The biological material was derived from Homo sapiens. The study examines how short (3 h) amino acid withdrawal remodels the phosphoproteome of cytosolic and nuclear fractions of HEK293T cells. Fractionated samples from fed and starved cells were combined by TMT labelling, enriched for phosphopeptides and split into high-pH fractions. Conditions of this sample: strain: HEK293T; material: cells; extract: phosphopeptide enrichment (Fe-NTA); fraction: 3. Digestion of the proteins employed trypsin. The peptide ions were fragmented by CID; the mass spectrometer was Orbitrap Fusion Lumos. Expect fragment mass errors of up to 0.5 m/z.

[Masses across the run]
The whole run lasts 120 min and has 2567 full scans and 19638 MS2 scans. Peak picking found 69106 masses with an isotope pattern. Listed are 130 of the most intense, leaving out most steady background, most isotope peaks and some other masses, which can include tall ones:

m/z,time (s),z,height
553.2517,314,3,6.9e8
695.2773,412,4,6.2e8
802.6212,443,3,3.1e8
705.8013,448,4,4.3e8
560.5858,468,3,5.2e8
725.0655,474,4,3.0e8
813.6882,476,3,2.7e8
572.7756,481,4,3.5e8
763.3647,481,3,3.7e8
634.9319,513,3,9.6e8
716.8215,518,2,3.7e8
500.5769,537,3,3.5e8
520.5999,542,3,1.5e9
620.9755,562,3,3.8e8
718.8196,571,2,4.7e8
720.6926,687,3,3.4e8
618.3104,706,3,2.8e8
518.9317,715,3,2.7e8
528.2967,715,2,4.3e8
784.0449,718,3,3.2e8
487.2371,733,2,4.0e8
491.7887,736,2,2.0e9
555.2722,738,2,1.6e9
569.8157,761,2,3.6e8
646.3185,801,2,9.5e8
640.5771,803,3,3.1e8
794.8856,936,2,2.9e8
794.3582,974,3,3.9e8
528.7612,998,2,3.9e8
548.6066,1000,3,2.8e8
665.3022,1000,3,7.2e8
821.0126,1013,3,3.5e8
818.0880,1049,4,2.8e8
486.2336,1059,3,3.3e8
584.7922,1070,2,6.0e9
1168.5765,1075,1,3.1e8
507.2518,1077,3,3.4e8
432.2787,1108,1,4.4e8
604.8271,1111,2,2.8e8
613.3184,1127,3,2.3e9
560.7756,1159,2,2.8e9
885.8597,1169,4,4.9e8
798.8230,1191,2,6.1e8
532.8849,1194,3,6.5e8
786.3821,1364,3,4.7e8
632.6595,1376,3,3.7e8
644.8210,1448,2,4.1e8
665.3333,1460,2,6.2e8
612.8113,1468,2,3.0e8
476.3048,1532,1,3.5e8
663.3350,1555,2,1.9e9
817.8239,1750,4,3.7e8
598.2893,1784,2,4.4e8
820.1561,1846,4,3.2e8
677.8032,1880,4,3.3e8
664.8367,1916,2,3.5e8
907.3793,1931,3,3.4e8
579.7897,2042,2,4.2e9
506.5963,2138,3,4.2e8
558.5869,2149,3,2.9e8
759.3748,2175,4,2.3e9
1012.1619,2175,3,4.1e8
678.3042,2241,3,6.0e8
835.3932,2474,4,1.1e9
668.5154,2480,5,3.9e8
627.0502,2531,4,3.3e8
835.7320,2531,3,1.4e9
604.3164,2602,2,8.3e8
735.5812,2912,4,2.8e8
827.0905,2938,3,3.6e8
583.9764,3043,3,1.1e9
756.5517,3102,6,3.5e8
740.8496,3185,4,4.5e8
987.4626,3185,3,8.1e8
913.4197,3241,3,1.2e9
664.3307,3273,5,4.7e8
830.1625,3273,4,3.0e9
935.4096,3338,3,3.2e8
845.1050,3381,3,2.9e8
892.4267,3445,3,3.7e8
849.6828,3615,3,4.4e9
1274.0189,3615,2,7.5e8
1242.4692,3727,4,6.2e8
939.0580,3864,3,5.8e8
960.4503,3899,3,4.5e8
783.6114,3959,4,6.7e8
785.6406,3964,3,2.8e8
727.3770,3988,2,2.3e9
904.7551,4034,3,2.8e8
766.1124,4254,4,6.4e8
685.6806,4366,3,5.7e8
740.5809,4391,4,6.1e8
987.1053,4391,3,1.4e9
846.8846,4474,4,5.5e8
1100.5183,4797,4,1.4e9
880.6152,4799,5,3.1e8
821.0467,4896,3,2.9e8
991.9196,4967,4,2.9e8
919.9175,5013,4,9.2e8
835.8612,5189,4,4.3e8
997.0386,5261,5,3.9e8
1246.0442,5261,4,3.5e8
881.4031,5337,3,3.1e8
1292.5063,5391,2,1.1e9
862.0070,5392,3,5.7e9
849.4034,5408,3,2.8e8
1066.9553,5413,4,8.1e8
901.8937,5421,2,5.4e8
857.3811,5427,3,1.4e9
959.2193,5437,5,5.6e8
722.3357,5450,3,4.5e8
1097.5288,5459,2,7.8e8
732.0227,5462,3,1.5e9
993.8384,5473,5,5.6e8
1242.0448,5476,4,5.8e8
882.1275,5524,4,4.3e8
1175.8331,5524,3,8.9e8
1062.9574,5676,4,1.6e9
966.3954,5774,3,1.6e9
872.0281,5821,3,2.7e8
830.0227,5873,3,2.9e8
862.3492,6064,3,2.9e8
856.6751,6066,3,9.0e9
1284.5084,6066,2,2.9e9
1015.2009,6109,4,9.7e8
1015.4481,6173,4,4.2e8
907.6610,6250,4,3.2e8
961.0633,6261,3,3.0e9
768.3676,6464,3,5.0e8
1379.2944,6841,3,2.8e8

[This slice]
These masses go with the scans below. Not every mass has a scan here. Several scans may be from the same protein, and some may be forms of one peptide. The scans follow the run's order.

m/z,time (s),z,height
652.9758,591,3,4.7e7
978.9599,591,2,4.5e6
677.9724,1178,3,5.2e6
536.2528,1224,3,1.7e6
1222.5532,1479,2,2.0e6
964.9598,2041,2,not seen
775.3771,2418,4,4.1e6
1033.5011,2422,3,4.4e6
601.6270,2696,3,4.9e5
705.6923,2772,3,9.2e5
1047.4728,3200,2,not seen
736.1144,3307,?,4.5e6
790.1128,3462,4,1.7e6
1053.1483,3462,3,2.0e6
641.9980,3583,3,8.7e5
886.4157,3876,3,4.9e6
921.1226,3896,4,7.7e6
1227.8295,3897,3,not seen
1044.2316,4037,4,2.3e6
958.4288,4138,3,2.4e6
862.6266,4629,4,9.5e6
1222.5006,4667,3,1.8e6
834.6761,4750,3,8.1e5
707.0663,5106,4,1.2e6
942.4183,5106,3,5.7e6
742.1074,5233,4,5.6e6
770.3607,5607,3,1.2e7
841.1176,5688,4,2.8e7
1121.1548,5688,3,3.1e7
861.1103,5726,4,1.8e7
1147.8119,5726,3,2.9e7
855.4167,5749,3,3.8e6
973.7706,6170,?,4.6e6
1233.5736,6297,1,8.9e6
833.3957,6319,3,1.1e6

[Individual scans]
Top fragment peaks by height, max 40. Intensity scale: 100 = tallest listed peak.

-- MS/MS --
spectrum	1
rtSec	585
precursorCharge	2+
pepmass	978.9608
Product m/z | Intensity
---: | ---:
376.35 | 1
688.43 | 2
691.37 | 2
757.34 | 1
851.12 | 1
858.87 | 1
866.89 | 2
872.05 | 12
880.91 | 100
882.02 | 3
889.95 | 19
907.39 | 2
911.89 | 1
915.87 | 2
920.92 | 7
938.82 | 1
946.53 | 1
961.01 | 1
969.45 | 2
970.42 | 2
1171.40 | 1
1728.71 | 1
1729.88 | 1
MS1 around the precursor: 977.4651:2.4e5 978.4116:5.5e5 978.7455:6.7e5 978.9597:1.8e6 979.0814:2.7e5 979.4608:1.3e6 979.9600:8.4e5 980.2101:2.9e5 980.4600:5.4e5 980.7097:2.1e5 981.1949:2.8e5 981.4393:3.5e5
Rank 1: (tmt)-TK(tmt)S(ph)DES(ph)GEEK(tmt) [fairly high, 90%]
Peak annotations: 691.37: y(4), 969.45: y(6)-H2O, 688.43: b(2), 376.35: y(1), 1171.40: y(8)-H3PO4, 757.34: b(3)-H3PO4

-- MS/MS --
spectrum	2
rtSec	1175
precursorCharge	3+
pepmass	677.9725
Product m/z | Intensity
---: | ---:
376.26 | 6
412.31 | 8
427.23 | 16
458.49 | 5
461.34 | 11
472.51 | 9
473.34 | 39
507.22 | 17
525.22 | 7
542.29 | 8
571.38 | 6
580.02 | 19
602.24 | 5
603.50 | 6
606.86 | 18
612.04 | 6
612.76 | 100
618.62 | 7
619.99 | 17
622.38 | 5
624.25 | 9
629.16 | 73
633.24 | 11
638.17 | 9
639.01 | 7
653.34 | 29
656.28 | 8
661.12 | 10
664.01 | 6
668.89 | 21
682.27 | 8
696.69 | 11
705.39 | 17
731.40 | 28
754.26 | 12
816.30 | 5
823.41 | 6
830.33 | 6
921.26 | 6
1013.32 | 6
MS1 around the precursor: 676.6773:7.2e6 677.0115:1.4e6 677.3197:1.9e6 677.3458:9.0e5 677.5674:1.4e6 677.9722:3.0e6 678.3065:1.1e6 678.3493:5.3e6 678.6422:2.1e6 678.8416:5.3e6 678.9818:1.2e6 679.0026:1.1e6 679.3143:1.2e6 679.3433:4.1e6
Rank 1: (tmt)-QS(ph)PGHQS(ph)PLAS(ph)PK(tmt) [fairly high, 95%]
Peak annotations: 612.76: b(9)-H3PO4++, 473.34: y(2), 731.40: b(11)-H3PO4++, 507.22: b(2)-H2O or b(7)-H3PO4++, 705.39: y(11)-H3PO4++, 427.23: b(2)-H3PO4, 754.26: y(11)++, 696.69: b(10)++ or y(10)-H2O++, 461.34: y(6)++, 661.12: b(9)++ or b(4)-H2O, 542.29: y(3)-H3PO4, 412.31: y(6)-H3PO4++, 525.22: b(2), 823.41: y(6)-H3PO4, 1013.32: b(7)-H3PO4, 376.26: y(1), 816.30: b(5)

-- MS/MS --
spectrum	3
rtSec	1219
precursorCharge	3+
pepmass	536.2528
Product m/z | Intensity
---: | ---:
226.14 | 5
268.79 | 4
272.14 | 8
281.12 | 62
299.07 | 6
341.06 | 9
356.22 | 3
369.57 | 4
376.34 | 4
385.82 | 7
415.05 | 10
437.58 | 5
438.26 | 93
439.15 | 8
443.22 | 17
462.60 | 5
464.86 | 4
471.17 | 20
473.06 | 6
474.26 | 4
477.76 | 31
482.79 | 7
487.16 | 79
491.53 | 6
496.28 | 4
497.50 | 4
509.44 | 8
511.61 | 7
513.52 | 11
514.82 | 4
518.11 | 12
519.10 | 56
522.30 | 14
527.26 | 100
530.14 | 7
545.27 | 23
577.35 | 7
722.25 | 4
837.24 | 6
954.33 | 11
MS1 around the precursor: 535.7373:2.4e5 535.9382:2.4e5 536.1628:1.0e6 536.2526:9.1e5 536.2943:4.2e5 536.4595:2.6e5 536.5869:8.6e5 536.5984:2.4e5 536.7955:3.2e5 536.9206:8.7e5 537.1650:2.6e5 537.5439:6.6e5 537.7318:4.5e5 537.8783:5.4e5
Rank 1: (tmt)-PAM(ox)PQDSVPS(ph)PR [medium, 70%] or (tmt)-PAM(ox)PQDS(ph)VPSPR [very low, 25%]
Peak annotations under the best match: 527.26: b(8)-H2O++ or b(3)-H2O, 438.26: y(4)-H3PO4, 487.16: b(7)++, 519.10: y(4)-NH3, 477.76: b(7)-H2O++, 545.27: b(3), 443.22: b(6)++, 518.11: y(4)-H2O, 954.33: b(7)-H2O, 341.06: y(3)-H3PO4, 272.14: y(2), 482.79: y(9)-H3PO4++, 837.24: y(7), 299.07: a(1), 722.25: y(6)

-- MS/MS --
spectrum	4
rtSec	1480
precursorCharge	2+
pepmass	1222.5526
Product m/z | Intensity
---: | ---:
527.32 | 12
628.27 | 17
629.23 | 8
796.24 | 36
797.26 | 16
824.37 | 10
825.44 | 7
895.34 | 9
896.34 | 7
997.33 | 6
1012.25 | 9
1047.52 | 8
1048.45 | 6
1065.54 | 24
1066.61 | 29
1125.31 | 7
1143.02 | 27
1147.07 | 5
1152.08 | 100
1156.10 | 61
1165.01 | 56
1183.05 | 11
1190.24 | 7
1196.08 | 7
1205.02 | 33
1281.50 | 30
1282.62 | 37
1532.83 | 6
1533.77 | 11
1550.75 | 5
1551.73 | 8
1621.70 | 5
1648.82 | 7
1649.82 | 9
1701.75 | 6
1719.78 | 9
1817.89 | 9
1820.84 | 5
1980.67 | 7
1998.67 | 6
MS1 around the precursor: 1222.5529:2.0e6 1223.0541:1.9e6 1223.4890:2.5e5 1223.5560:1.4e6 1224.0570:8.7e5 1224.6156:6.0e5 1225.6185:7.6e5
Rank 1: (tmt)-PAETPVATS(ph)PTATDSTSGDSSR [medium, 80%] or (tmt)-PAETPVAT(ph)SPTATDSTSGDSSR [very low, 10%]
Peak annotations under the best match: 796.24: y(8), 1281.50: y(13), 1065.54: b(9)-H3PO4, 628.27: b(4), 797.26: y(8) 13C, 527.32: b(3), 1533.77: b(13), 824.37: b(6), 1719.78: y(17), 895.34: b(7), 1012.25: y(10), 1649.82: b(14) 13C, 629.23: b(4) 13C, 1648.82: b(14), 1980.67: b(18), 1701.75: y(17)-H2O, 1621.70: y(17)-H3PO4, 1550.75: b(14)-H3PO4

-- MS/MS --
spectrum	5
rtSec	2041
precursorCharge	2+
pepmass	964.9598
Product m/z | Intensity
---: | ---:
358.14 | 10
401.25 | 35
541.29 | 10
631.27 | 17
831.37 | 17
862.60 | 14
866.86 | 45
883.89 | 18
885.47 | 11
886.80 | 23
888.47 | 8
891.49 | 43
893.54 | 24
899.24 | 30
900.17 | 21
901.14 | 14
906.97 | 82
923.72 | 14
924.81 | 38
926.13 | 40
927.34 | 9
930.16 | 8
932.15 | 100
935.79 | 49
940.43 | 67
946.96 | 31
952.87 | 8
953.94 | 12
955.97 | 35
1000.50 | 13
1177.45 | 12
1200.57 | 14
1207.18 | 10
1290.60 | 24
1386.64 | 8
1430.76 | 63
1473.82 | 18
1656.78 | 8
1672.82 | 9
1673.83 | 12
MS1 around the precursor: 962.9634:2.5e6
Rank 1: (tmt)-QSGESLSSTALGT(ph)PER [high, 99%]
Peak annotations: 1430.76: b(13)-H3PO4, 401.25: y(3), 955.97: precursor-H2O++, 1290.60: b(11), 1473.82: y(15)-H3PO4, 631.27: b(4), 831.37: b(6), 1200.57: y(12)-H3PO4, 1000.50: y(10)-H3PO4, 1177.45: b(10), 541.29: y(5)-H3PO4, 358.14: b(1), 1656.78: b(15)-H3PO4, 1386.64: y(14)-H3PO4

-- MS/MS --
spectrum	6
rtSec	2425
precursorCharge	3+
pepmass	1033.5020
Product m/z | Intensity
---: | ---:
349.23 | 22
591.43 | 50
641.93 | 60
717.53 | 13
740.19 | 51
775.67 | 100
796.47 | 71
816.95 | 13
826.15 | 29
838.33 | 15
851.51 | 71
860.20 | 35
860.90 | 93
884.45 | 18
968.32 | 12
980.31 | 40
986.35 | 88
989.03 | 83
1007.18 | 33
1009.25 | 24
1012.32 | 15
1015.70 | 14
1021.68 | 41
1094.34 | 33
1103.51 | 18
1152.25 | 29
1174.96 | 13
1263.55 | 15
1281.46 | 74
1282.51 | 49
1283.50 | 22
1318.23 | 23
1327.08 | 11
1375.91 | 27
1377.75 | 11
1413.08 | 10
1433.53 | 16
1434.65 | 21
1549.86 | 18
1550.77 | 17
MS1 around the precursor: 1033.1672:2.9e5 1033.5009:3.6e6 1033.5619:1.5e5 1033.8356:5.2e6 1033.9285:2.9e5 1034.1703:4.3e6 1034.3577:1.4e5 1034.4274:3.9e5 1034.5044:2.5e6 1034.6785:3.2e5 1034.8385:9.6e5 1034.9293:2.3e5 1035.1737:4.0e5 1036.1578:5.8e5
Rank 1: (tmt)-PAEK(tmt)PAETPVATS(ph)PTATDSTSGDSSR [fairly high, 85%] or (tmt)-PAEK(tmt)PAETPVAT(ph)SPTATDSTSGDSSR [very low, 10%]
Peak annotations under the best match: 775.67: y(15)++ or b(11)++, 1281.46: y(13), 796.47: y(8), 851.51: y(17)-H2O++, 740.19: b(10)++, 591.43: b(7)++, 1282.51: y(13) 13C, 1094.34: b(17)++, 1152.25: b(18)++, 826.15: b(12)++, 1375.91: b(23)++, 1318.23: b(22)++, 349.23: y(3), 1549.86: b(11), 1103.51: b(18)-H3PO4++, 884.45: b(4), 1550.77: b(11) 13C, 1263.55: y(13)-H2O, 1012.32: y(10), 1377.75: y(25)-H2O++, 1327.08: b(23)-H3PO4++

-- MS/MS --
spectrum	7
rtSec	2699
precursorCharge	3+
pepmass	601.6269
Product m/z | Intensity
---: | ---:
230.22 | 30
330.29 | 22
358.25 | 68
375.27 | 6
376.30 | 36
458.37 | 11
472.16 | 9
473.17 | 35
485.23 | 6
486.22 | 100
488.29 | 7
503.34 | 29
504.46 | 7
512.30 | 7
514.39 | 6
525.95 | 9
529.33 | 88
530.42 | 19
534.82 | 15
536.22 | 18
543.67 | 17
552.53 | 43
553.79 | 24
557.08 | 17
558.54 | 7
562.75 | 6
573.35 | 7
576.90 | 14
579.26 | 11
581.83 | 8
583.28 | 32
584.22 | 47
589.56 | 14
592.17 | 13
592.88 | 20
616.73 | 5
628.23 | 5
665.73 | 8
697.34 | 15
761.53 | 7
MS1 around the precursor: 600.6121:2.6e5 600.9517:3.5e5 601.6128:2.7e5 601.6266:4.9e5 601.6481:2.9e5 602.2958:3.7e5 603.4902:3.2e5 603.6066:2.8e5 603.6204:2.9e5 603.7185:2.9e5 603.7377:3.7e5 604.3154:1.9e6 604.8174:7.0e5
Rank 1: (tmt)-LS(ph)PAT(ph)PTSEGPK(tmt) [fairly high, 85%] or none of these [very low, 15%]
Peak annotations: 529.33: b(7)++, 358.25: y(1)-H2O, 376.30: y(1), 473.17: y(2) or y(7)++, 330.29: y(4)++, 579.26: a(3), 761.53: b(5)-H3PO4, 512.30: y(3)-H2O, 514.39: y(8)-H3PO4++, 616.73: b(10)-H3PO4++, 628.23: b(9)-H2O++

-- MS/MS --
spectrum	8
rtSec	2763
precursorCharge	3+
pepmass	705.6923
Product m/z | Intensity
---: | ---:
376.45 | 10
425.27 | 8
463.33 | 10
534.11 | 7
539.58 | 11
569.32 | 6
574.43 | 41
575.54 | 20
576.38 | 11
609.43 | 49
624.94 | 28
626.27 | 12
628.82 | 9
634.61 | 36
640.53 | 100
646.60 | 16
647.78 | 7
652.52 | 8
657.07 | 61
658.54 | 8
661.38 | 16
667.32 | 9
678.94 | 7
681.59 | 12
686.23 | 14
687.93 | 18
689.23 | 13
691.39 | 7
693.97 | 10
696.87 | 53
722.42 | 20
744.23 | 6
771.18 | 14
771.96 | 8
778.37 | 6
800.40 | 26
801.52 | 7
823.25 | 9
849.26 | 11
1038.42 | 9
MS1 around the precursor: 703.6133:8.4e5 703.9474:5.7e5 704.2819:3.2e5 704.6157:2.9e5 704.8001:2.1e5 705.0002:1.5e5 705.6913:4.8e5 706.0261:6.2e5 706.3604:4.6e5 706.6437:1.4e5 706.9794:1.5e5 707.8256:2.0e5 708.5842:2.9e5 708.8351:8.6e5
Rank 1: (tmt)-RNSVT(ph)PLAS(ph)PEPTK(tmt) [medium, 65%] or (tmt)-RNS(ph)VTPLAS(ph)PEPTK(tmt) [very low, 30%]
Peak annotations under the best match: 609.43: b(9)-H3PO4++, 574.43: y(3), 624.94: y(9)++, 800.40: y(5), 575.54: y(3) 13C, 722.42: b(11)-H3PO4++, 771.18: b(12)-H3PO4++ or b(11)++, 539.58: b(7)++, 376.45: y(1), 1038.42: y(7), 658.54: b(9)++, 801.52: y(5) 13C, 569.32: b(3)-H2O

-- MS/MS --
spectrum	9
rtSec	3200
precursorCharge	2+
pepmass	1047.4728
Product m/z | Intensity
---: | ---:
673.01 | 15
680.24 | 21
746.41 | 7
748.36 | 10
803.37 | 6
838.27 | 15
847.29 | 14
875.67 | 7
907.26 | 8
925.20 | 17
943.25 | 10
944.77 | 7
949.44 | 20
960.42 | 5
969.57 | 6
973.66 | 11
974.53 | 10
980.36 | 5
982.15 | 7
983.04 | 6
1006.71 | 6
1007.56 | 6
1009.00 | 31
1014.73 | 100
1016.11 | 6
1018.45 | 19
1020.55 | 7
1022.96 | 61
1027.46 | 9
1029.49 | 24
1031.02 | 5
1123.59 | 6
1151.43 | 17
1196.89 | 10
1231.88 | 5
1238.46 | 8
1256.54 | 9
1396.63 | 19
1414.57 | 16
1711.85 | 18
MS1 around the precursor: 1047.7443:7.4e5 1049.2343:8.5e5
Rank 1: (tmt)-TASISSS(ph)PSEGTPTVGSYG [very low, 25%] or (tmt)-TASIS(ph)SSPSEGTPTVGSYG [very low, 25%] or (tmt)-TAS(ph)ISSSPSEGTPTVGSYG [very low, 15%] or (tmt)-TASISS(ph)SPSEGTPTVGSYG [very low, 10%] or none of these [very low, 25%]
Peak annotations under the best match: 1029.49: b(9)-H3PO4, 680.24: y(7), 949.44: y(10)-H2O, 1396.63: b(12)-H2O, 1711.85: b(15), 1151.43: y(12), 1414.57: b(12), 838.27: y(9), 943.25: b(7), 748.36: a(6), 1256.54: b(10), 1238.46: b(10)-H2O

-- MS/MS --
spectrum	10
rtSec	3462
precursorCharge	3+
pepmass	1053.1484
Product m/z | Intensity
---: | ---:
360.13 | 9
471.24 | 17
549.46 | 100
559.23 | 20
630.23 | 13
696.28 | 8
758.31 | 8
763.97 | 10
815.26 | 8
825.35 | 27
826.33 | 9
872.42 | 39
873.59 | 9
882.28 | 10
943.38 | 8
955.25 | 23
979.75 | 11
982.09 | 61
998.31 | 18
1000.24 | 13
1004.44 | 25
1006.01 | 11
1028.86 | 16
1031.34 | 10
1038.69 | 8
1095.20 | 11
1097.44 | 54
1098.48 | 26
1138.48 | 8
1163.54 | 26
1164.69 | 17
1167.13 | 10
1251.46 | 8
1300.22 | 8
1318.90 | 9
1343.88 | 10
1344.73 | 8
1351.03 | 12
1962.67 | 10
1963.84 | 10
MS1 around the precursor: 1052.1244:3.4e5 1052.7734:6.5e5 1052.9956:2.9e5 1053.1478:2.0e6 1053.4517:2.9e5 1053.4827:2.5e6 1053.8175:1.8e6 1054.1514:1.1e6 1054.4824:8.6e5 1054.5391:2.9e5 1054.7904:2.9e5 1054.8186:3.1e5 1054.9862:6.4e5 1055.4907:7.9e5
Rank 1: (tmt)-QLPGAEGPAIS(ph)DGEEGGGEPGAGGGAAGAAGAGR [fairly high, 90%]
Peak annotations: 549.46: y(15)++, 982.09: b(19)-H3PO4++, 1097.44: y(15), 872.42: y(12), 825.35: b(6), 1098.48: y(15) 13C, 1163.54: b(10), 559.23: y(7), 998.31: y(24)++, 471.24: b(2), 1164.69: b(10) 13C, 630.23: y(8), 1351.03: b(30)-H3PO4++, 763.97: y(20)++, 882.28: b(7), 1167.13: y(28)++, 1343.88: y(32)++, 1031.34: b(19)++, 873.59: y(12) 13C, 826.33: b(6) 13C, 360.13: y(4), 758.31: y(10), 943.38: y(13), 1251.46: b(27)-H3PO4++, 815.26: y(11), 1138.48: y(27)++, 696.28: b(5), 1300.22: b(27)++

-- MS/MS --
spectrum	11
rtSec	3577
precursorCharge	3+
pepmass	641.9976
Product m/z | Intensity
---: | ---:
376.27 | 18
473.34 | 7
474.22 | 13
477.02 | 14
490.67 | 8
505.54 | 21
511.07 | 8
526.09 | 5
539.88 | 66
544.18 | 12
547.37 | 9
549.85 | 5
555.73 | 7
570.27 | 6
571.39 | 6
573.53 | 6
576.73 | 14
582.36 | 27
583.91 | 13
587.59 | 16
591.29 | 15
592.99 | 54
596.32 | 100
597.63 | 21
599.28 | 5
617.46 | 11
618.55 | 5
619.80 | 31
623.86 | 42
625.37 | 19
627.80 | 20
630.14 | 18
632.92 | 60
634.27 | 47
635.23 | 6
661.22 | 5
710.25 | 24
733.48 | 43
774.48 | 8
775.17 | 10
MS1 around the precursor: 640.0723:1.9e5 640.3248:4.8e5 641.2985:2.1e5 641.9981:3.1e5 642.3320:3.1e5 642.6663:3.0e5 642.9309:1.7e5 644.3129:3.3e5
Rank 1: (tmt)-SS(ph)HETLNIVEEK(tmt) [low, 45%] or (tmt)-SSHET(ph)LNIVEEK(tmt) [low, 45%] or (tmt)-S(ph)SHETLNIVEEK(tmt) [very low, 10%]
Peak annotations under the best match: 596.32: b(8)++, 539.88: b(7)++, 634.27: y(3), 733.48: y(4), 710.25: b(10)++, 505.54: y(2), 376.27: y(1), 775.17: b(11)++, 547.37: b(8)-H3PO4++, 490.67: b(7)-H3PO4++, 635.23: y(3) 13C, 661.22: b(10)-H3PO4++

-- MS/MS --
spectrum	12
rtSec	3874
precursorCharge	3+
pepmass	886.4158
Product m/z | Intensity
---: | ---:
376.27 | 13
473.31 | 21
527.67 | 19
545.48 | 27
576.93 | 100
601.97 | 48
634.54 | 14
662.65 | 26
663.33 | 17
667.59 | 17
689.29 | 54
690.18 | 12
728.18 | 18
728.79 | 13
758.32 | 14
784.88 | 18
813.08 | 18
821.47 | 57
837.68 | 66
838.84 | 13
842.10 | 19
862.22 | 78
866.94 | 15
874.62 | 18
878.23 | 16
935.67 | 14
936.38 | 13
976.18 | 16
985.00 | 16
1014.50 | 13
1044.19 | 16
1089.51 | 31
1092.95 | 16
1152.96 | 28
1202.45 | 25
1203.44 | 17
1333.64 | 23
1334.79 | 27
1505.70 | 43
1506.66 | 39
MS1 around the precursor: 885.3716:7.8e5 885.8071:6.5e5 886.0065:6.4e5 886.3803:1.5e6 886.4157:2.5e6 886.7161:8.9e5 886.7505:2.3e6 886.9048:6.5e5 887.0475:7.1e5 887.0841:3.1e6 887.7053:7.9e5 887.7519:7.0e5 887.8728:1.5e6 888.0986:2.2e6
Rank 1: (tmt)-QESSGEEIIMGDPAQS(ph)PESK(tmt) [fairly high, 90%]
Peak annotations: 576.93: y(8)++, 837.68: b(14)++, 689.29: y(4), 601.97: b(9)++, 1505.70: b(12), 1506.66: b(12) 13C, 1089.51: b(8), 545.48: b(8)++, 662.65: y(10)++, 1202.45: b(9), 1333.64: b(10), 784.88: y(12)++, 728.18: y(11)++, 1203.44: b(9) 13C, 667.59: b(10)++, 976.18: b(16)-H2O++ or b(7), 1092.95: b(19)-H3PO4++, 634.54: y(9)++, 758.32: y(5)-H3PO4, 936.38: b(16)-H3PO4++, 376.27: y(1), 690.18: y(4) 13C

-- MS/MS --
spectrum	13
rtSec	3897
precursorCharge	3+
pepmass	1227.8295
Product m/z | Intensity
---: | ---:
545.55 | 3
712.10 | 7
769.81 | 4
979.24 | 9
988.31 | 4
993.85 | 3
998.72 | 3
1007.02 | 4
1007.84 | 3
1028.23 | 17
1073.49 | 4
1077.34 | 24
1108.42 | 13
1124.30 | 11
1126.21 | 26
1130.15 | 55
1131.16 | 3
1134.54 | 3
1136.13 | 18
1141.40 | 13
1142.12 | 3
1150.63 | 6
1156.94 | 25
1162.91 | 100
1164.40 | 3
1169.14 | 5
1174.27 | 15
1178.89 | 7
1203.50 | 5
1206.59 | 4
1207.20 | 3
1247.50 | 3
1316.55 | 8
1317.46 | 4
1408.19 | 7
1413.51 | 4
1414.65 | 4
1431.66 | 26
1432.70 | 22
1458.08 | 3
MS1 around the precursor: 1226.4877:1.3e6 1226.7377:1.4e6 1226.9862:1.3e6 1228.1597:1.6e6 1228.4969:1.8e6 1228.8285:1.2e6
Rank 1: (tmt)-DEVFHTDQDDPS(ph)S(ph)S(ph)DDEGM(ox)PYTRPVK(tmt) [medium, 80%] or none of these [very low, 20%]
Peak annotations: 1130.15: b(16)++, 1126.21: y(16)++, 1431.66: b(10), 1077.34: y(15)++, 1432.70: b(10) 13C, 1028.23: y(15)-H3PO4++, 1174.27: b(18)-H3PO4++ or y(17)-H2O++, 1316.55: b(9), 712.10: y(10)++, 1317.46: b(9) 13C, 1073.49: b(7), 988.31: y(22)+++, 993.85: y(14)++, 1134.54: y(17)-H3PO4++

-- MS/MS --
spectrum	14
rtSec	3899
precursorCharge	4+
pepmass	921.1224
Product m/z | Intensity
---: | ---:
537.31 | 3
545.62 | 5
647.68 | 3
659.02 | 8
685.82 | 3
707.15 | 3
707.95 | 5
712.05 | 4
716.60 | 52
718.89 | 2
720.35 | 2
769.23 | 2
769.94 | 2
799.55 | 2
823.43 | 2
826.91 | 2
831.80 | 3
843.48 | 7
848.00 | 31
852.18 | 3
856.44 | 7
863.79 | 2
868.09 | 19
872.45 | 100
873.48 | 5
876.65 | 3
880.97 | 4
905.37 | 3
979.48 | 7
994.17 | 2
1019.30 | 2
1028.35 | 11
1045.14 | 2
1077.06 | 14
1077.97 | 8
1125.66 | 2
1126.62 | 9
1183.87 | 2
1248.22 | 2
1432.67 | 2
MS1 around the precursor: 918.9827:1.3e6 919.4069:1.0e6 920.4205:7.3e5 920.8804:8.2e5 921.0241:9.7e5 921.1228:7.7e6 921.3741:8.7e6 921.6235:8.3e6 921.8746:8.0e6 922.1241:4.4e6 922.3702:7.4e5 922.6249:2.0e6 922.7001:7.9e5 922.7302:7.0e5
Rank 1: (tmt)-DEVFHTDQDDPS(ph)S(ph)S(ph)DDEGM(ox)PYTRPVK(tmt) [medium, 80%] or none of these [very low, 20%]
Peak annotations: 716.60: b(10)++, 848.00: b(12)++, 1077.06: y(16)-H3PO4++, 1028.35: y(15)-H3PO4++, 659.02: b(9)++, 545.62: y(7)++, 712.05: y(10)++, 537.31: b(7)++, 720.35: b(4)

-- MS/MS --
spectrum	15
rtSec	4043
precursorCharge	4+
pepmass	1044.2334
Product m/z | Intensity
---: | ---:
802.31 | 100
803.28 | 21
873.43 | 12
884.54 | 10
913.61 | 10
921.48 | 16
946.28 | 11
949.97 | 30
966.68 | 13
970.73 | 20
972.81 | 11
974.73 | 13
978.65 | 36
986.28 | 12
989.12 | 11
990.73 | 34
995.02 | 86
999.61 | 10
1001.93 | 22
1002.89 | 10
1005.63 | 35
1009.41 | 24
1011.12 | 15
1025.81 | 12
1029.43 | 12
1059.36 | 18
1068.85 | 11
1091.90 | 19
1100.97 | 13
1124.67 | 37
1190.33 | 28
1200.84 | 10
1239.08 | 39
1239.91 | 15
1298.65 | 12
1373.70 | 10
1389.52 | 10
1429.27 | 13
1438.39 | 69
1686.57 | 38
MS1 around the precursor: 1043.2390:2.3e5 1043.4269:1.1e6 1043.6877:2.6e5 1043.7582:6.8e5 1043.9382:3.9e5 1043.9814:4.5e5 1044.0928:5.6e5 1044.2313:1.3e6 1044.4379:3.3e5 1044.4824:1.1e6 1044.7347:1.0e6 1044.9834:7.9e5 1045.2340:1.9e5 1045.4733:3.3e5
Rank 1: (tmt)-VGPADDGPAPS(ph)GEEEGEGGGEAGGK(tmt)EPAADAAPGPSAAFR at M+1 [low, 60%] or none of these [low, 40%]
Peak annotations: 802.31: y(8), 1438.39: b(26)++, 1686.57: b(32)++, 949.97: y(18)++, 1009.41: b(9), 803.28: y(8) 13C, 1059.36: y(11), 921.48: y(17)++, 1429.27: b(26)-H2O++, 1298.65: y(14), 873.43: y(9), 989.12: b(20)-H3PO4++, 1389.52: b(26)-H3PO4++, 1373.70: b(25)++

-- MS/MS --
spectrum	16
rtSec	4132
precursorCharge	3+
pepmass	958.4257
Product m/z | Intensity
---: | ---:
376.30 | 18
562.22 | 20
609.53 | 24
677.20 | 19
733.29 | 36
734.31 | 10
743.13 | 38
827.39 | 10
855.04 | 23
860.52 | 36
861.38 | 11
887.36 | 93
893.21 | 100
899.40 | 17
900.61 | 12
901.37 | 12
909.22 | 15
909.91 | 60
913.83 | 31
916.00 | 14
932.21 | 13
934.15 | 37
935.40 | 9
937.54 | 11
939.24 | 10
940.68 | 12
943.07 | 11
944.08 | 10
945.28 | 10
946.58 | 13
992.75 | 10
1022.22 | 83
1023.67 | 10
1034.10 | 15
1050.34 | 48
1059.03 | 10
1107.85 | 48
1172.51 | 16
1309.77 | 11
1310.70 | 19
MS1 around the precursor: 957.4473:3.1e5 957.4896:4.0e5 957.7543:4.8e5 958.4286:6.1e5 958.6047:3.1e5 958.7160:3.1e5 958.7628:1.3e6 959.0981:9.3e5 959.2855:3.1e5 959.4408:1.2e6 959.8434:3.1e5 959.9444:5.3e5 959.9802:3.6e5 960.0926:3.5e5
Rank 1: (tmt)-DSEGDSLGARPGLPYGLS(ph)DDESGGGR [fairly high, 85%] or none of these [very low, 15%]
Peak annotations: 1022.22: y(21)-H3PO4++, 1107.85: b(20)-H3PO4++, 1050.34: b(19)-H3PO4++, 743.13: b(13)++, 733.29: b(5), 609.53: b(10)++, 562.22: y(6), 677.20: y(7), 1172.51: y(24)-H3PO4++ or b(21)-H3PO4++, 992.75: b(18)-H3PO4++, 734.31: b(5) 13C

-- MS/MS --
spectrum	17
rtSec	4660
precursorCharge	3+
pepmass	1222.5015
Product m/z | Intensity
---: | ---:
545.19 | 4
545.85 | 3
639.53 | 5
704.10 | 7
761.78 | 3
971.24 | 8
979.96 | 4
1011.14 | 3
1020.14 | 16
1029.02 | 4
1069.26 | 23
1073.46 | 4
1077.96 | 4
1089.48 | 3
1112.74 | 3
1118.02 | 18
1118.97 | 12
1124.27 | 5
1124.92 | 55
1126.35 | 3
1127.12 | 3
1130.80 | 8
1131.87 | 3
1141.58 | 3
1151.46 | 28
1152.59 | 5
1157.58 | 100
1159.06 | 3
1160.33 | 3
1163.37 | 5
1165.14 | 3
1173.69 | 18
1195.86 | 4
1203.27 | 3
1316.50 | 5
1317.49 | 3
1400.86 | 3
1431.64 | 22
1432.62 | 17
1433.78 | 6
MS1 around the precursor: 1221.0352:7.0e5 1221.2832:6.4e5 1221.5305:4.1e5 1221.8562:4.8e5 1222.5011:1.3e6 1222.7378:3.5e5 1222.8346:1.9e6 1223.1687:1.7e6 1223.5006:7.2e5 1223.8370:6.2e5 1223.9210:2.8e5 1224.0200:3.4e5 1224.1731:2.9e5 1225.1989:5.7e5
Rank 1: (tmt)-DEVFHTDQDDPS(ph)S(ph)S(ph)DDEGMPYTRPVK(tmt) [medium, 75%] or none of these [very low, 25%]
Peak annotations: 1069.26: y(15)++ or y(16)-H3PO4++, 1431.64: b(10), 1118.02: y(16)++, 1432.62: b(10) 13C, 1130.80: b(16)++, 704.10: y(10)++, 1316.50: b(9), 639.53: y(9)++, 1073.46: b(7), 1317.49: b(9) 13C, 1126.35: y(17)-H3PO4++, 1089.48: y(7)

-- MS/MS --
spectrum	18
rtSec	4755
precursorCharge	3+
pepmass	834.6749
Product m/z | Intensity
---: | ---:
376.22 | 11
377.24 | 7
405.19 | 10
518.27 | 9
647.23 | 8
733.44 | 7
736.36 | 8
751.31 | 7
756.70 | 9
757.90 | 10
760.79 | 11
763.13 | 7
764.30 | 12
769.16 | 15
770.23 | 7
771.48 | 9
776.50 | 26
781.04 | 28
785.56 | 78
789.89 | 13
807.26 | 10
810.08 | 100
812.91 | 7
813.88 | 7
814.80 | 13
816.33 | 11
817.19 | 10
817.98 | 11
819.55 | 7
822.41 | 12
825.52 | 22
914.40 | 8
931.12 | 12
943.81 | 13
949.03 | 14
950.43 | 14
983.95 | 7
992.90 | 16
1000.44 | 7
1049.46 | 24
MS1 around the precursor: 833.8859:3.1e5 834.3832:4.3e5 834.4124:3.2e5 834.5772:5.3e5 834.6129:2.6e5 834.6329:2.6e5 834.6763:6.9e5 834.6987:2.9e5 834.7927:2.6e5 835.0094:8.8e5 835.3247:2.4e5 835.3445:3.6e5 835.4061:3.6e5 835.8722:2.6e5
Rank 1: (tmt)-NTFTAWSDEES(ph)DYEIDDR [low, 60%] or (tmt)-NTFTAWS(ph)DEESDYEIDDR [very low, 30%]
Peak annotations under the best match: 810.08: y(6), 776.50: y(12)++, 1049.46: b(15)++, 992.90: b(14)++, 950.43: b(6), 943.81: b(14)-H3PO4++, 764.30: b(5), 405.19: y(3), 518.27: y(4), 736.36: a(5), 647.23: y(5), 1000.44: b(15)-H3PO4++, 983.95: b(14)-H2O++, 733.44: y(11)++

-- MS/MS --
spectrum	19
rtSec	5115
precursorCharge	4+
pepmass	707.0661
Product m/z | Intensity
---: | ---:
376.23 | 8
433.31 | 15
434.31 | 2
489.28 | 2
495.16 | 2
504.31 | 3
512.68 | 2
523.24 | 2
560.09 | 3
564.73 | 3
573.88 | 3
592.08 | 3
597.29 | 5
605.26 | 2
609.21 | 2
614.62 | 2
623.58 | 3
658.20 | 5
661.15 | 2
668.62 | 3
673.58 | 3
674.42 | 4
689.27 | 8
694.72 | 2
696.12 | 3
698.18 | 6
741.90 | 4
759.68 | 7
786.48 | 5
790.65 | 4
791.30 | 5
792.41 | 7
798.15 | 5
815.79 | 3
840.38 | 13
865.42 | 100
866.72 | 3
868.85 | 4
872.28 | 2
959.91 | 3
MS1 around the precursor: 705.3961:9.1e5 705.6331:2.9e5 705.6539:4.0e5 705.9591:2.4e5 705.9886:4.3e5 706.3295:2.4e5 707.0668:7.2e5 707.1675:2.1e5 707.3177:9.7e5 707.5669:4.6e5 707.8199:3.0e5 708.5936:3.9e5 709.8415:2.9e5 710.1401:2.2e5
Rank 1: (tmt)-GDS(ph)EEAS(ph)GAEEEVGTVAAAATAGK(tmt) [fairly high, 90%]
Peak annotations: 433.31: y(2), 840.38: b(13)++, 376.23: y(1), 698.18: b(4), 741.90: b(12)-H3PO4++, 504.31: y(3), 623.58: y(12)++, 434.31: y(2) 13C, 605.26: y(4)

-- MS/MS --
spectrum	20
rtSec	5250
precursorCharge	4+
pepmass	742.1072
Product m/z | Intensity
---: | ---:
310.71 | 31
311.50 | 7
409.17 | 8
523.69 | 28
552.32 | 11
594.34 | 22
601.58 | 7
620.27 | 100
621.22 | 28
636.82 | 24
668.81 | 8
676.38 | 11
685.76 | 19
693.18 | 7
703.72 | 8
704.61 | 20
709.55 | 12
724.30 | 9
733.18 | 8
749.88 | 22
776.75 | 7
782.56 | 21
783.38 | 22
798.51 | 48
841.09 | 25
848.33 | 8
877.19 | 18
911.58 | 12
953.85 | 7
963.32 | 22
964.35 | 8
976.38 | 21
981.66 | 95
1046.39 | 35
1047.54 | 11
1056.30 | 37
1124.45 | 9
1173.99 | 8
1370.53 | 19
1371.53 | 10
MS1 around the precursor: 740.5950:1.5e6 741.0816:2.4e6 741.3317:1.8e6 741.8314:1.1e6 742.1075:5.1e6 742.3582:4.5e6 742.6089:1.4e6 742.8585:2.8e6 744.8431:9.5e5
Rank 1: (tmt)-EQFDTLT(ph)PEPPVDPNQEVPPGPPR [medium, 70%] or (tmt)-EQFDT(ph)LTPEPPVDPNQEVPPGPPR [very low, 20%]
Peak annotations under the best match: 620.27: y(6), 798.51: y(15)++, 1046.39: b(7)-H3PO4, 310.71: y(6)++, 621.22: y(6) 13C, 841.09: b(13)-H3PO4++, 963.32: b(6), 594.34: y(11)++, 749.88: y(14)++, 783.38: b(12)-H3PO4++, 976.38: y(9), 1370.53: b(9), 685.76: b(9)++ or b(10)-H3PO4++, 911.58: y(17)++, 1047.54: b(7)-H3PO4 13C, 1371.53: b(9) 13C, 1124.45: b(18)-H3PO4++ or b(17)++, 409.17: y(4)-NH3, 848.33: y(8), 1173.99: b(18)++, 964.35: b(6) 13C

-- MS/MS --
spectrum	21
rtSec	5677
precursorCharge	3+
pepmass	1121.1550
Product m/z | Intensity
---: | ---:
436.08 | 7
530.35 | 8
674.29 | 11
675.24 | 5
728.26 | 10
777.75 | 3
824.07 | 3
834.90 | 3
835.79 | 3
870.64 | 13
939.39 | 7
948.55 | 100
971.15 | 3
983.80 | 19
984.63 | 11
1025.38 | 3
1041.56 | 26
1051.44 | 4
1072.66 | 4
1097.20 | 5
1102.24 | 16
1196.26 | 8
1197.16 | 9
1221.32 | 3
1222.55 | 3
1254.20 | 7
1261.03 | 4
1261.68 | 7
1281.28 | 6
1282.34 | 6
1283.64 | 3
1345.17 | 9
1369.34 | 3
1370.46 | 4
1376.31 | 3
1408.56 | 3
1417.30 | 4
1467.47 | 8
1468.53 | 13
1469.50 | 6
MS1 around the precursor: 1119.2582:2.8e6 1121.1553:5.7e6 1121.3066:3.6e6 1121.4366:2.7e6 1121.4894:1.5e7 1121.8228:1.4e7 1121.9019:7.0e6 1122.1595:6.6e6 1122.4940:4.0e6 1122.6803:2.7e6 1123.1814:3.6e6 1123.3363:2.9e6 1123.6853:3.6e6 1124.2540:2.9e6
Rank 1: (ac)-ASES(ph)DTEEFYDAPEDVHLGGGYPVGSPGK(tmt) [low, 40%] or (ac)-AS(ph)ESDTEEFYDAPEDVHLGGGYPVGSPGK(tmt) [very low, 35%] or (ac)-ASESDT(ph)EEFYDAPEDVHLGGGYPVGSPGK(tmt) [very low, 15%]
Peak annotations under the best match: 983.80: y(18)++, 870.64: y(7), 674.29: y(5), 728.26: y(13)++, 530.35: y(3), 1467.47: b(12), 1196.26: y(21)++, 1281.28: b(10), 1282.34: b(10) 13C, 675.24: y(5) 13C, 1072.66: y(9)-H2O, 971.15: b(8), 777.75: y(14)++

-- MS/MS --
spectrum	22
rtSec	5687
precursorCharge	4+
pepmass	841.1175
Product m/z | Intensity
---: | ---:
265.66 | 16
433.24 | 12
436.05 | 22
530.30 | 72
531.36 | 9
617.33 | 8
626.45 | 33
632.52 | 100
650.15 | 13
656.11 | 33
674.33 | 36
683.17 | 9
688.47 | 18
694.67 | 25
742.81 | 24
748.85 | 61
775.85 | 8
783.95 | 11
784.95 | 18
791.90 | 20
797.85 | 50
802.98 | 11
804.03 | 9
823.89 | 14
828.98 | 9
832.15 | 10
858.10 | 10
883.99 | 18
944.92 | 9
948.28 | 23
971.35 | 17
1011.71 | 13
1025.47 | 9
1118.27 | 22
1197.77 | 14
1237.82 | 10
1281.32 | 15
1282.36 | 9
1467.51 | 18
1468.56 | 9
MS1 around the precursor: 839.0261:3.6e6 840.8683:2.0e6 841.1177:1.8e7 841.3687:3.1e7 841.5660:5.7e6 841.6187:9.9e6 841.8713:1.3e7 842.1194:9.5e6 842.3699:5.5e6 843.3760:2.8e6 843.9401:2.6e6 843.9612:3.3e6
Rank 1: (ac)-ASES(ph)DTEEFYDAPEDVHLGGGYPVGSPGK(tmt) [very low, 35%] or (ac)-AS(ph)ESDTEEFYDAPEDVHLGGGYPVGSPGK(tmt) [very low, 35%] or (ac)-ASESDT(ph)EEFYDAPEDVHLGGGYPVGSPGK(tmt) [very low, 15%]
Peak annotations under the best match: 632.52: y(17)+++, 530.30: y(3), 748.85: y(20)+++, 797.85: y(21)+++, 674.33: y(5), 656.11: y(18)+++, 626.45: y(17)-H2O+++, 694.67: y(19)+++, 948.28: y(17)++, 1118.27: b(9), 883.99: y(23)+++, 1467.51: b(12), 971.35: b(8), 265.66: y(3)++, 1281.32: b(10), 1197.77: b(22)-H3PO4++, 1011.71: y(26)+++, 433.24: y(2), 1468.56: b(12) 13C, 531.36: y(3) 13C, 1282.36: b(10) 13C, 617.33: y(4)

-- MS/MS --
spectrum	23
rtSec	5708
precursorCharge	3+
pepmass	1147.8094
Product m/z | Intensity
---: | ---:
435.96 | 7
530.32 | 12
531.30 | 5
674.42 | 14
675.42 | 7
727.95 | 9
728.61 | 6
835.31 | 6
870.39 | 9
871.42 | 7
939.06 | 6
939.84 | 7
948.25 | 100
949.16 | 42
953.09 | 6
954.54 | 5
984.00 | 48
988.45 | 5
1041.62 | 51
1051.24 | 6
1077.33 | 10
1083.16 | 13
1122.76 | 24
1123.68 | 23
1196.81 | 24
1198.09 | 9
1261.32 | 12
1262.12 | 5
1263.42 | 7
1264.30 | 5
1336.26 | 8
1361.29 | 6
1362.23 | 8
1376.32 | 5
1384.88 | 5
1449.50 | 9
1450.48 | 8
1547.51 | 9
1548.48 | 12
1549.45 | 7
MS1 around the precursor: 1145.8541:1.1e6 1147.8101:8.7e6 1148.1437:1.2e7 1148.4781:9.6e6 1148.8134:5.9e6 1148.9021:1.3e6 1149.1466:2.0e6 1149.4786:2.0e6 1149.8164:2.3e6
Rank 1: (ac)-AS(ph)ES(ph)DTEEFYDAPEDVHLGGGYPVGSPGK(tmt) [low, 40%] or (ac)-ASES(ph)DT(ph)EEFYDAPEDVHLGGGYPVGSPGK(tmt) [very low, 25%] or (ac)-AS(ph)ESDT(ph)EEFYDAPEDVHLGGGYPVGSPGK(tmt) [very low, 25%]
Peak annotations under the best match: 948.25: y(17)++, 984.00: y(18)++, 1122.76: y(20)++, 674.42: y(5), 530.32: y(3), 870.39: y(7), 727.95: y(13)++, 1547.51: b(12), 1198.09: b(9), 1449.50: b(12)-H3PO4, 1450.48: b(12)-H3PO4 13C, 435.96: y(7)++, 1263.42: b(10)-H3PO4, 675.42: y(5) 13C, 939.06: y(17)-H2O++, 953.09: b(8)-H3PO4, 1051.24: b(8), 1361.29: b(10), 531.30: y(3) 13C, 1264.30: b(10)-H3PO4 13C, 1384.88: b(24)++

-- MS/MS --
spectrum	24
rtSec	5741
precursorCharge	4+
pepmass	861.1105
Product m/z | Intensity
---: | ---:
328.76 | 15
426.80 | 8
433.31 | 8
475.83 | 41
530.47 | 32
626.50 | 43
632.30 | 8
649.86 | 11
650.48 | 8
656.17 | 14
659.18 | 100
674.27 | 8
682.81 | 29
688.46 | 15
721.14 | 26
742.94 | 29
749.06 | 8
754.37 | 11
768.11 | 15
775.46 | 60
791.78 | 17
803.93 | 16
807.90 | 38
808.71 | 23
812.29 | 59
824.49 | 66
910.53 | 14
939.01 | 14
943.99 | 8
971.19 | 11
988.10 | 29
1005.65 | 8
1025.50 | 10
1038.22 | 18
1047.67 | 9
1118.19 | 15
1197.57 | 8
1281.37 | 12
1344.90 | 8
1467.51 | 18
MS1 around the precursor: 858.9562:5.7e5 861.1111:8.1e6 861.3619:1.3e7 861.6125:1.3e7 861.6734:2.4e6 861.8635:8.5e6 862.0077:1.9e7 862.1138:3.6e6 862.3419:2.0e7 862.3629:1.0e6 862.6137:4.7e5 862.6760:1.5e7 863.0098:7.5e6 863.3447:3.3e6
Rank 1: (ac)-ASES(ph)DTEEFYDAPEDVHLGGGYPVGS(ph)PGK(tmt) [low, 40%] or (ac)-AS(ph)ESDTEEFYDAPEDVHLGGGYPVGS(ph)PGK(tmt) [low, 40%] or (ac)-ASESDT(ph)EEFYDAPEDVHLGGGYPVGS(ph)PGK(tmt) [very low, 15%]
Peak annotations under the best match: 659.18: y(17)+++, 824.49: y(21)+++, 775.46: y(20)+++, 626.50: y(17)-H3PO4+++ or y(16)+++, 475.83: y(7)++, 530.47: y(3), 988.10: y(17)++, 682.81: y(18)+++, 721.14: y(19)+++, 1038.22: y(26)+++, 1467.51: b(12), 768.11: y(13)++, 328.76: y(5)-H3PO4++, 1118.19: b(9), 910.53: y(23)+++, 1281.37: b(10), 971.19: b(8), 754.37: y(5), 1197.57: b(22)-H3PO4++, 433.31: y(2), 943.99: y(24)+++, 1344.90: b(24)++, 1005.65: y(26)-H3PO4+++, 426.80: y(7)-H3PO4++

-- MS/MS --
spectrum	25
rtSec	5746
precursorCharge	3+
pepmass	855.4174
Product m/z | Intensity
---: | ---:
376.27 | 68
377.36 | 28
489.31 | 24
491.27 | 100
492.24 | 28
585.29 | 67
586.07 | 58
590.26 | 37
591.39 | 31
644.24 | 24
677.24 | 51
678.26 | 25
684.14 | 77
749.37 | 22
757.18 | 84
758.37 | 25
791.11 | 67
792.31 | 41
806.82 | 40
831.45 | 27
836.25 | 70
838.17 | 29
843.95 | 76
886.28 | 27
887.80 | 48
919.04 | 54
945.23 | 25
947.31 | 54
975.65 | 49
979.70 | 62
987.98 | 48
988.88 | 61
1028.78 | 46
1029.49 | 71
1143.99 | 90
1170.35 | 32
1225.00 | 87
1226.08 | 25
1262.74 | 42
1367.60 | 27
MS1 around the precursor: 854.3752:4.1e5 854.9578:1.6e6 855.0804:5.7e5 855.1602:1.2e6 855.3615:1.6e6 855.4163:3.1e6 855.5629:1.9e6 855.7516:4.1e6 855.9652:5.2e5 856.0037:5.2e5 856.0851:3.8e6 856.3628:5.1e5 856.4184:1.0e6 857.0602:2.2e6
Rank 1: (tmt)-ISDVIEDS(ph)VVEDYNSVDK(tmt) [fairly high, 85%] or none of these [very low, 15%]
Peak annotations: 491.27: y(2), 757.18: b(5) or b(12)-H3PO4++, 684.14: b(10)++, 376.27: y(1), 585.29: b(9)-H3PO4++, 791.11: y(5) or y(12)-H3PO4++, 677.24: y(4), 887.80: b(13)++, 987.98: b(15)++, 590.26: y(3), 838.17: b(13)-H3PO4++, 492.24: y(2) 13C, 886.28: b(6), 678.26: y(4) 13C, 644.24: b(4)

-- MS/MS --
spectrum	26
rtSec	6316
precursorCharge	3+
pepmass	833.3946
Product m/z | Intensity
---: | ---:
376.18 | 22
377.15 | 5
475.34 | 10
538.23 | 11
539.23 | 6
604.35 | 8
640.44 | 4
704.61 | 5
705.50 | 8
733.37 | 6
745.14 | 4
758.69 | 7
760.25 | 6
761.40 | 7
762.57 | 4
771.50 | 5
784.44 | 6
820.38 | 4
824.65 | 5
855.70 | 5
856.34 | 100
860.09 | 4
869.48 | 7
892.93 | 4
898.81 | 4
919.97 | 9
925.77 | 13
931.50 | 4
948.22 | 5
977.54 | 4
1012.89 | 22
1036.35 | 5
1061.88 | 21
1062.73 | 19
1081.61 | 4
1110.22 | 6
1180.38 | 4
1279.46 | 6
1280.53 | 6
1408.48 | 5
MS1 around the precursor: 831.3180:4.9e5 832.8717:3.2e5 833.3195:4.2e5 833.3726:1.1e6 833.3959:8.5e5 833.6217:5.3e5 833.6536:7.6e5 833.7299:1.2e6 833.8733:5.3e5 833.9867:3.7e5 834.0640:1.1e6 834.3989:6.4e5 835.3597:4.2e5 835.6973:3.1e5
Rank 1: (tmt)-SS(ph)PATS(ph)LFVELDEEEVK(tmt) [low, 50%] or (tmt)-S(ph)S(ph)PATSLFVELDEEEVK(tmt) [very low, 10%] or (tmt)-SS(ph)PAT(ph)SLFVELDEEEVK(tmt) [very low, 10%] or (tmt)-S(ph)SPATS(ph)LFVELDEEEVK(tmt) [very low, 10%] or none of these [very low, 20%]
Peak annotations under the best match: 376.18: y(1), 1012.89: b(16)-H3PO4++ or b(15)++, 1061.88: b(16)++, 475.34: y(2), 604.35: y(3), 761.40: b(11)++, 1279.46: b(9), 1408.48: b(10), 824.65: y(12)-H3PO4++, 377.15: y(1) 13C, 1180.38: b(8), 640.44: b(9)++, 898.81: b(14)-H3PO4++, 977.54: y(6)

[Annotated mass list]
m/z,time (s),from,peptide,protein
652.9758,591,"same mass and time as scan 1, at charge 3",(tmt)-TK(tmt)S(ph)DES(ph)GEEK(tmt),LARP1
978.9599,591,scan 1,(tmt)-TK(tmt)S(ph)DES(ph)GEEK(tmt),LARP1
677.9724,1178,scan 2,(tmt)-QS(ph)PGHQS(ph)PLAS(ph)PK(tmt),ZNF687
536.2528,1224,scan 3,(tmt)-PAM(ox)PQDSVPS(ph)PR (site uncertain),ACLY
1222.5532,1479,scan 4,(tmt)-PAETPVATS(ph)PTATDSTSGDSSR (site uncertain),RAD23B
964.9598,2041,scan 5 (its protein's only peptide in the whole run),(tmt)-QSGESLSSTALGT(ph)PER,SOX5 (rests on one peptide)
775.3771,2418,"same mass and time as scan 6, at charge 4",(tmt)-PAEK(tmt)PAETPVATS(ph)PTATDSTSGDSSR (site uncertain),RAD23B
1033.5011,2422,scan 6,(tmt)-PAEK(tmt)PAETPVATS(ph)PTATDSTSGDSSR (site uncertain),RAD23B
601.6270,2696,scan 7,(tmt)-LS(ph)PAT(ph)PTSEGPK(tmt),ZNF687
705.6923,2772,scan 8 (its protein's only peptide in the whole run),(tmt)-RNSVT(ph)PLAS(ph)PEPTK(tmt) (site uncertain),PFKFB3 (rests on one peptide)
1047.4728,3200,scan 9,(tmt)-TASISSS(ph)PSEGTPTVGSYG (only a guess),"LARP1, if the peptide is right"
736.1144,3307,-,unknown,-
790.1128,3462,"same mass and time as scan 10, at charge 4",(tmt)-QLPGAEGPAIS(ph)DGEEGGGEPGAGGGAAGAAGAGR,LARP1
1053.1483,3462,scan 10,(tmt)-QLPGAEGPAIS(ph)DGEEGGGEPGAGGGAAGAAGAGR,LARP1
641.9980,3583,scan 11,(tmt)-SS(ph)HETLNIVEEK(tmt) (site uncertain),EPB41L2
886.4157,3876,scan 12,(tmt)-QESSGEEIIMGDPAQS(ph)PESK(tmt),ZNF629
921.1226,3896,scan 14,(tmt)-DEVFHTDQDDPS(ph)S(ph)S(ph)DDEGM(ox)PYTRPVK(tmt) (uncertain),"WDR44, if the peptide is right"
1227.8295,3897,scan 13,(tmt)-DEVFHTDQDDPS(ph)S(ph)S(ph)DDEGM(ox)PYTRPVK(tmt) (uncertain),"WDR44, if the peptide is right"
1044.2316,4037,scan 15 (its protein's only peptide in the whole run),(tmt)-VGPADDGPAPS(ph)GEEEGEGGGEAGGK(tmt)EPAADAAPGPSAAFR at M+1 (uncertain),"GTF3C4, if the peptide is right (rests on one peptide)"
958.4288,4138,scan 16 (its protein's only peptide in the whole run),(tmt)-DSEGDSLGARPGLPYGLS(ph)DDESGGGR,ZNF513 (rests on one peptide)
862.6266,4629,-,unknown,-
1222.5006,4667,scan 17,(tmt)-DEVFHTDQDDPS(ph)S(ph)S(ph)DDEGMPYTRPVK(tmt) (uncertain),"WDR44, if the peptide is right"
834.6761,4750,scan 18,(tmt)-NTFTAWSDEES(ph)DYEIDDR (site uncertain),LARP1
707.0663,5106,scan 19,(tmt)-GDS(ph)EEAS(ph)GAEEEVGTVAAAATAGK(tmt),SALL2
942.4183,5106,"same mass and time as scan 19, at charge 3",(tmt)-GDS(ph)EEAS(ph)GAEEEVGTVAAAATAGK(tmt),SALL2
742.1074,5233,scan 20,(tmt)-EQFDTLT(ph)PEPPVDPNQEVPPGPPR (site uncertain),LARP1
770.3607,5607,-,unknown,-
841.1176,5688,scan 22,(ac)-ASES(ph)DTEEFYDAPEDVHLGGGYPVGSPGK(tmt) (site uncertain),WDR44
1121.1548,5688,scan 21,(ac)-ASES(ph)DTEEFYDAPEDVHLGGGYPVGSPGK(tmt) (site uncertain),WDR44
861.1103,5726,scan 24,(ac)-ASES(ph)DTEEFYDAPEDVHLGGGYPVGS(ph)PGK(tmt) (site uncertain),WDR44
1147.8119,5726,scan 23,(ac)-AS(ph)ES(ph)DTEEFYDAPEDVHLGGGYPVGSPGK(tmt) (site uncertain),WDR44
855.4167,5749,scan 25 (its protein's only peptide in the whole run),(tmt)-ISDVIEDS(ph)VVEDYNSVDK(tmt),POGZ (rests on one peptide)
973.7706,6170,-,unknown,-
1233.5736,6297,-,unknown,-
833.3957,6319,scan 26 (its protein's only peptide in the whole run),(tmt)-SS(ph)PATS(ph)LFVELDEEEVK(tmt) (uncertain),"BCL2L13, if the peptide is right (rests on one peptide)"

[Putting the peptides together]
- Scans 1, 10, 18 and 20: 4 peptides of La-related protein 1 (LARP1, Q6PKG0). These scans cover residues 80-113, 223-232, 621-638 and 718-741 of its 1096 residues. Scan 9 may belong here too.
- Scans 2 and 7: 2 peptides of Zinc finger protein 687 (ZNF687, Q8N1G0). These scans cover residues 265-277 and 373-384 of its 1237 residues.
- Scans 4 and 6: 2 peptides of UV excision repair protein RAD23 homolog B (RAD23B, P54727). These scans cover residues 148-173 of its 409 residues.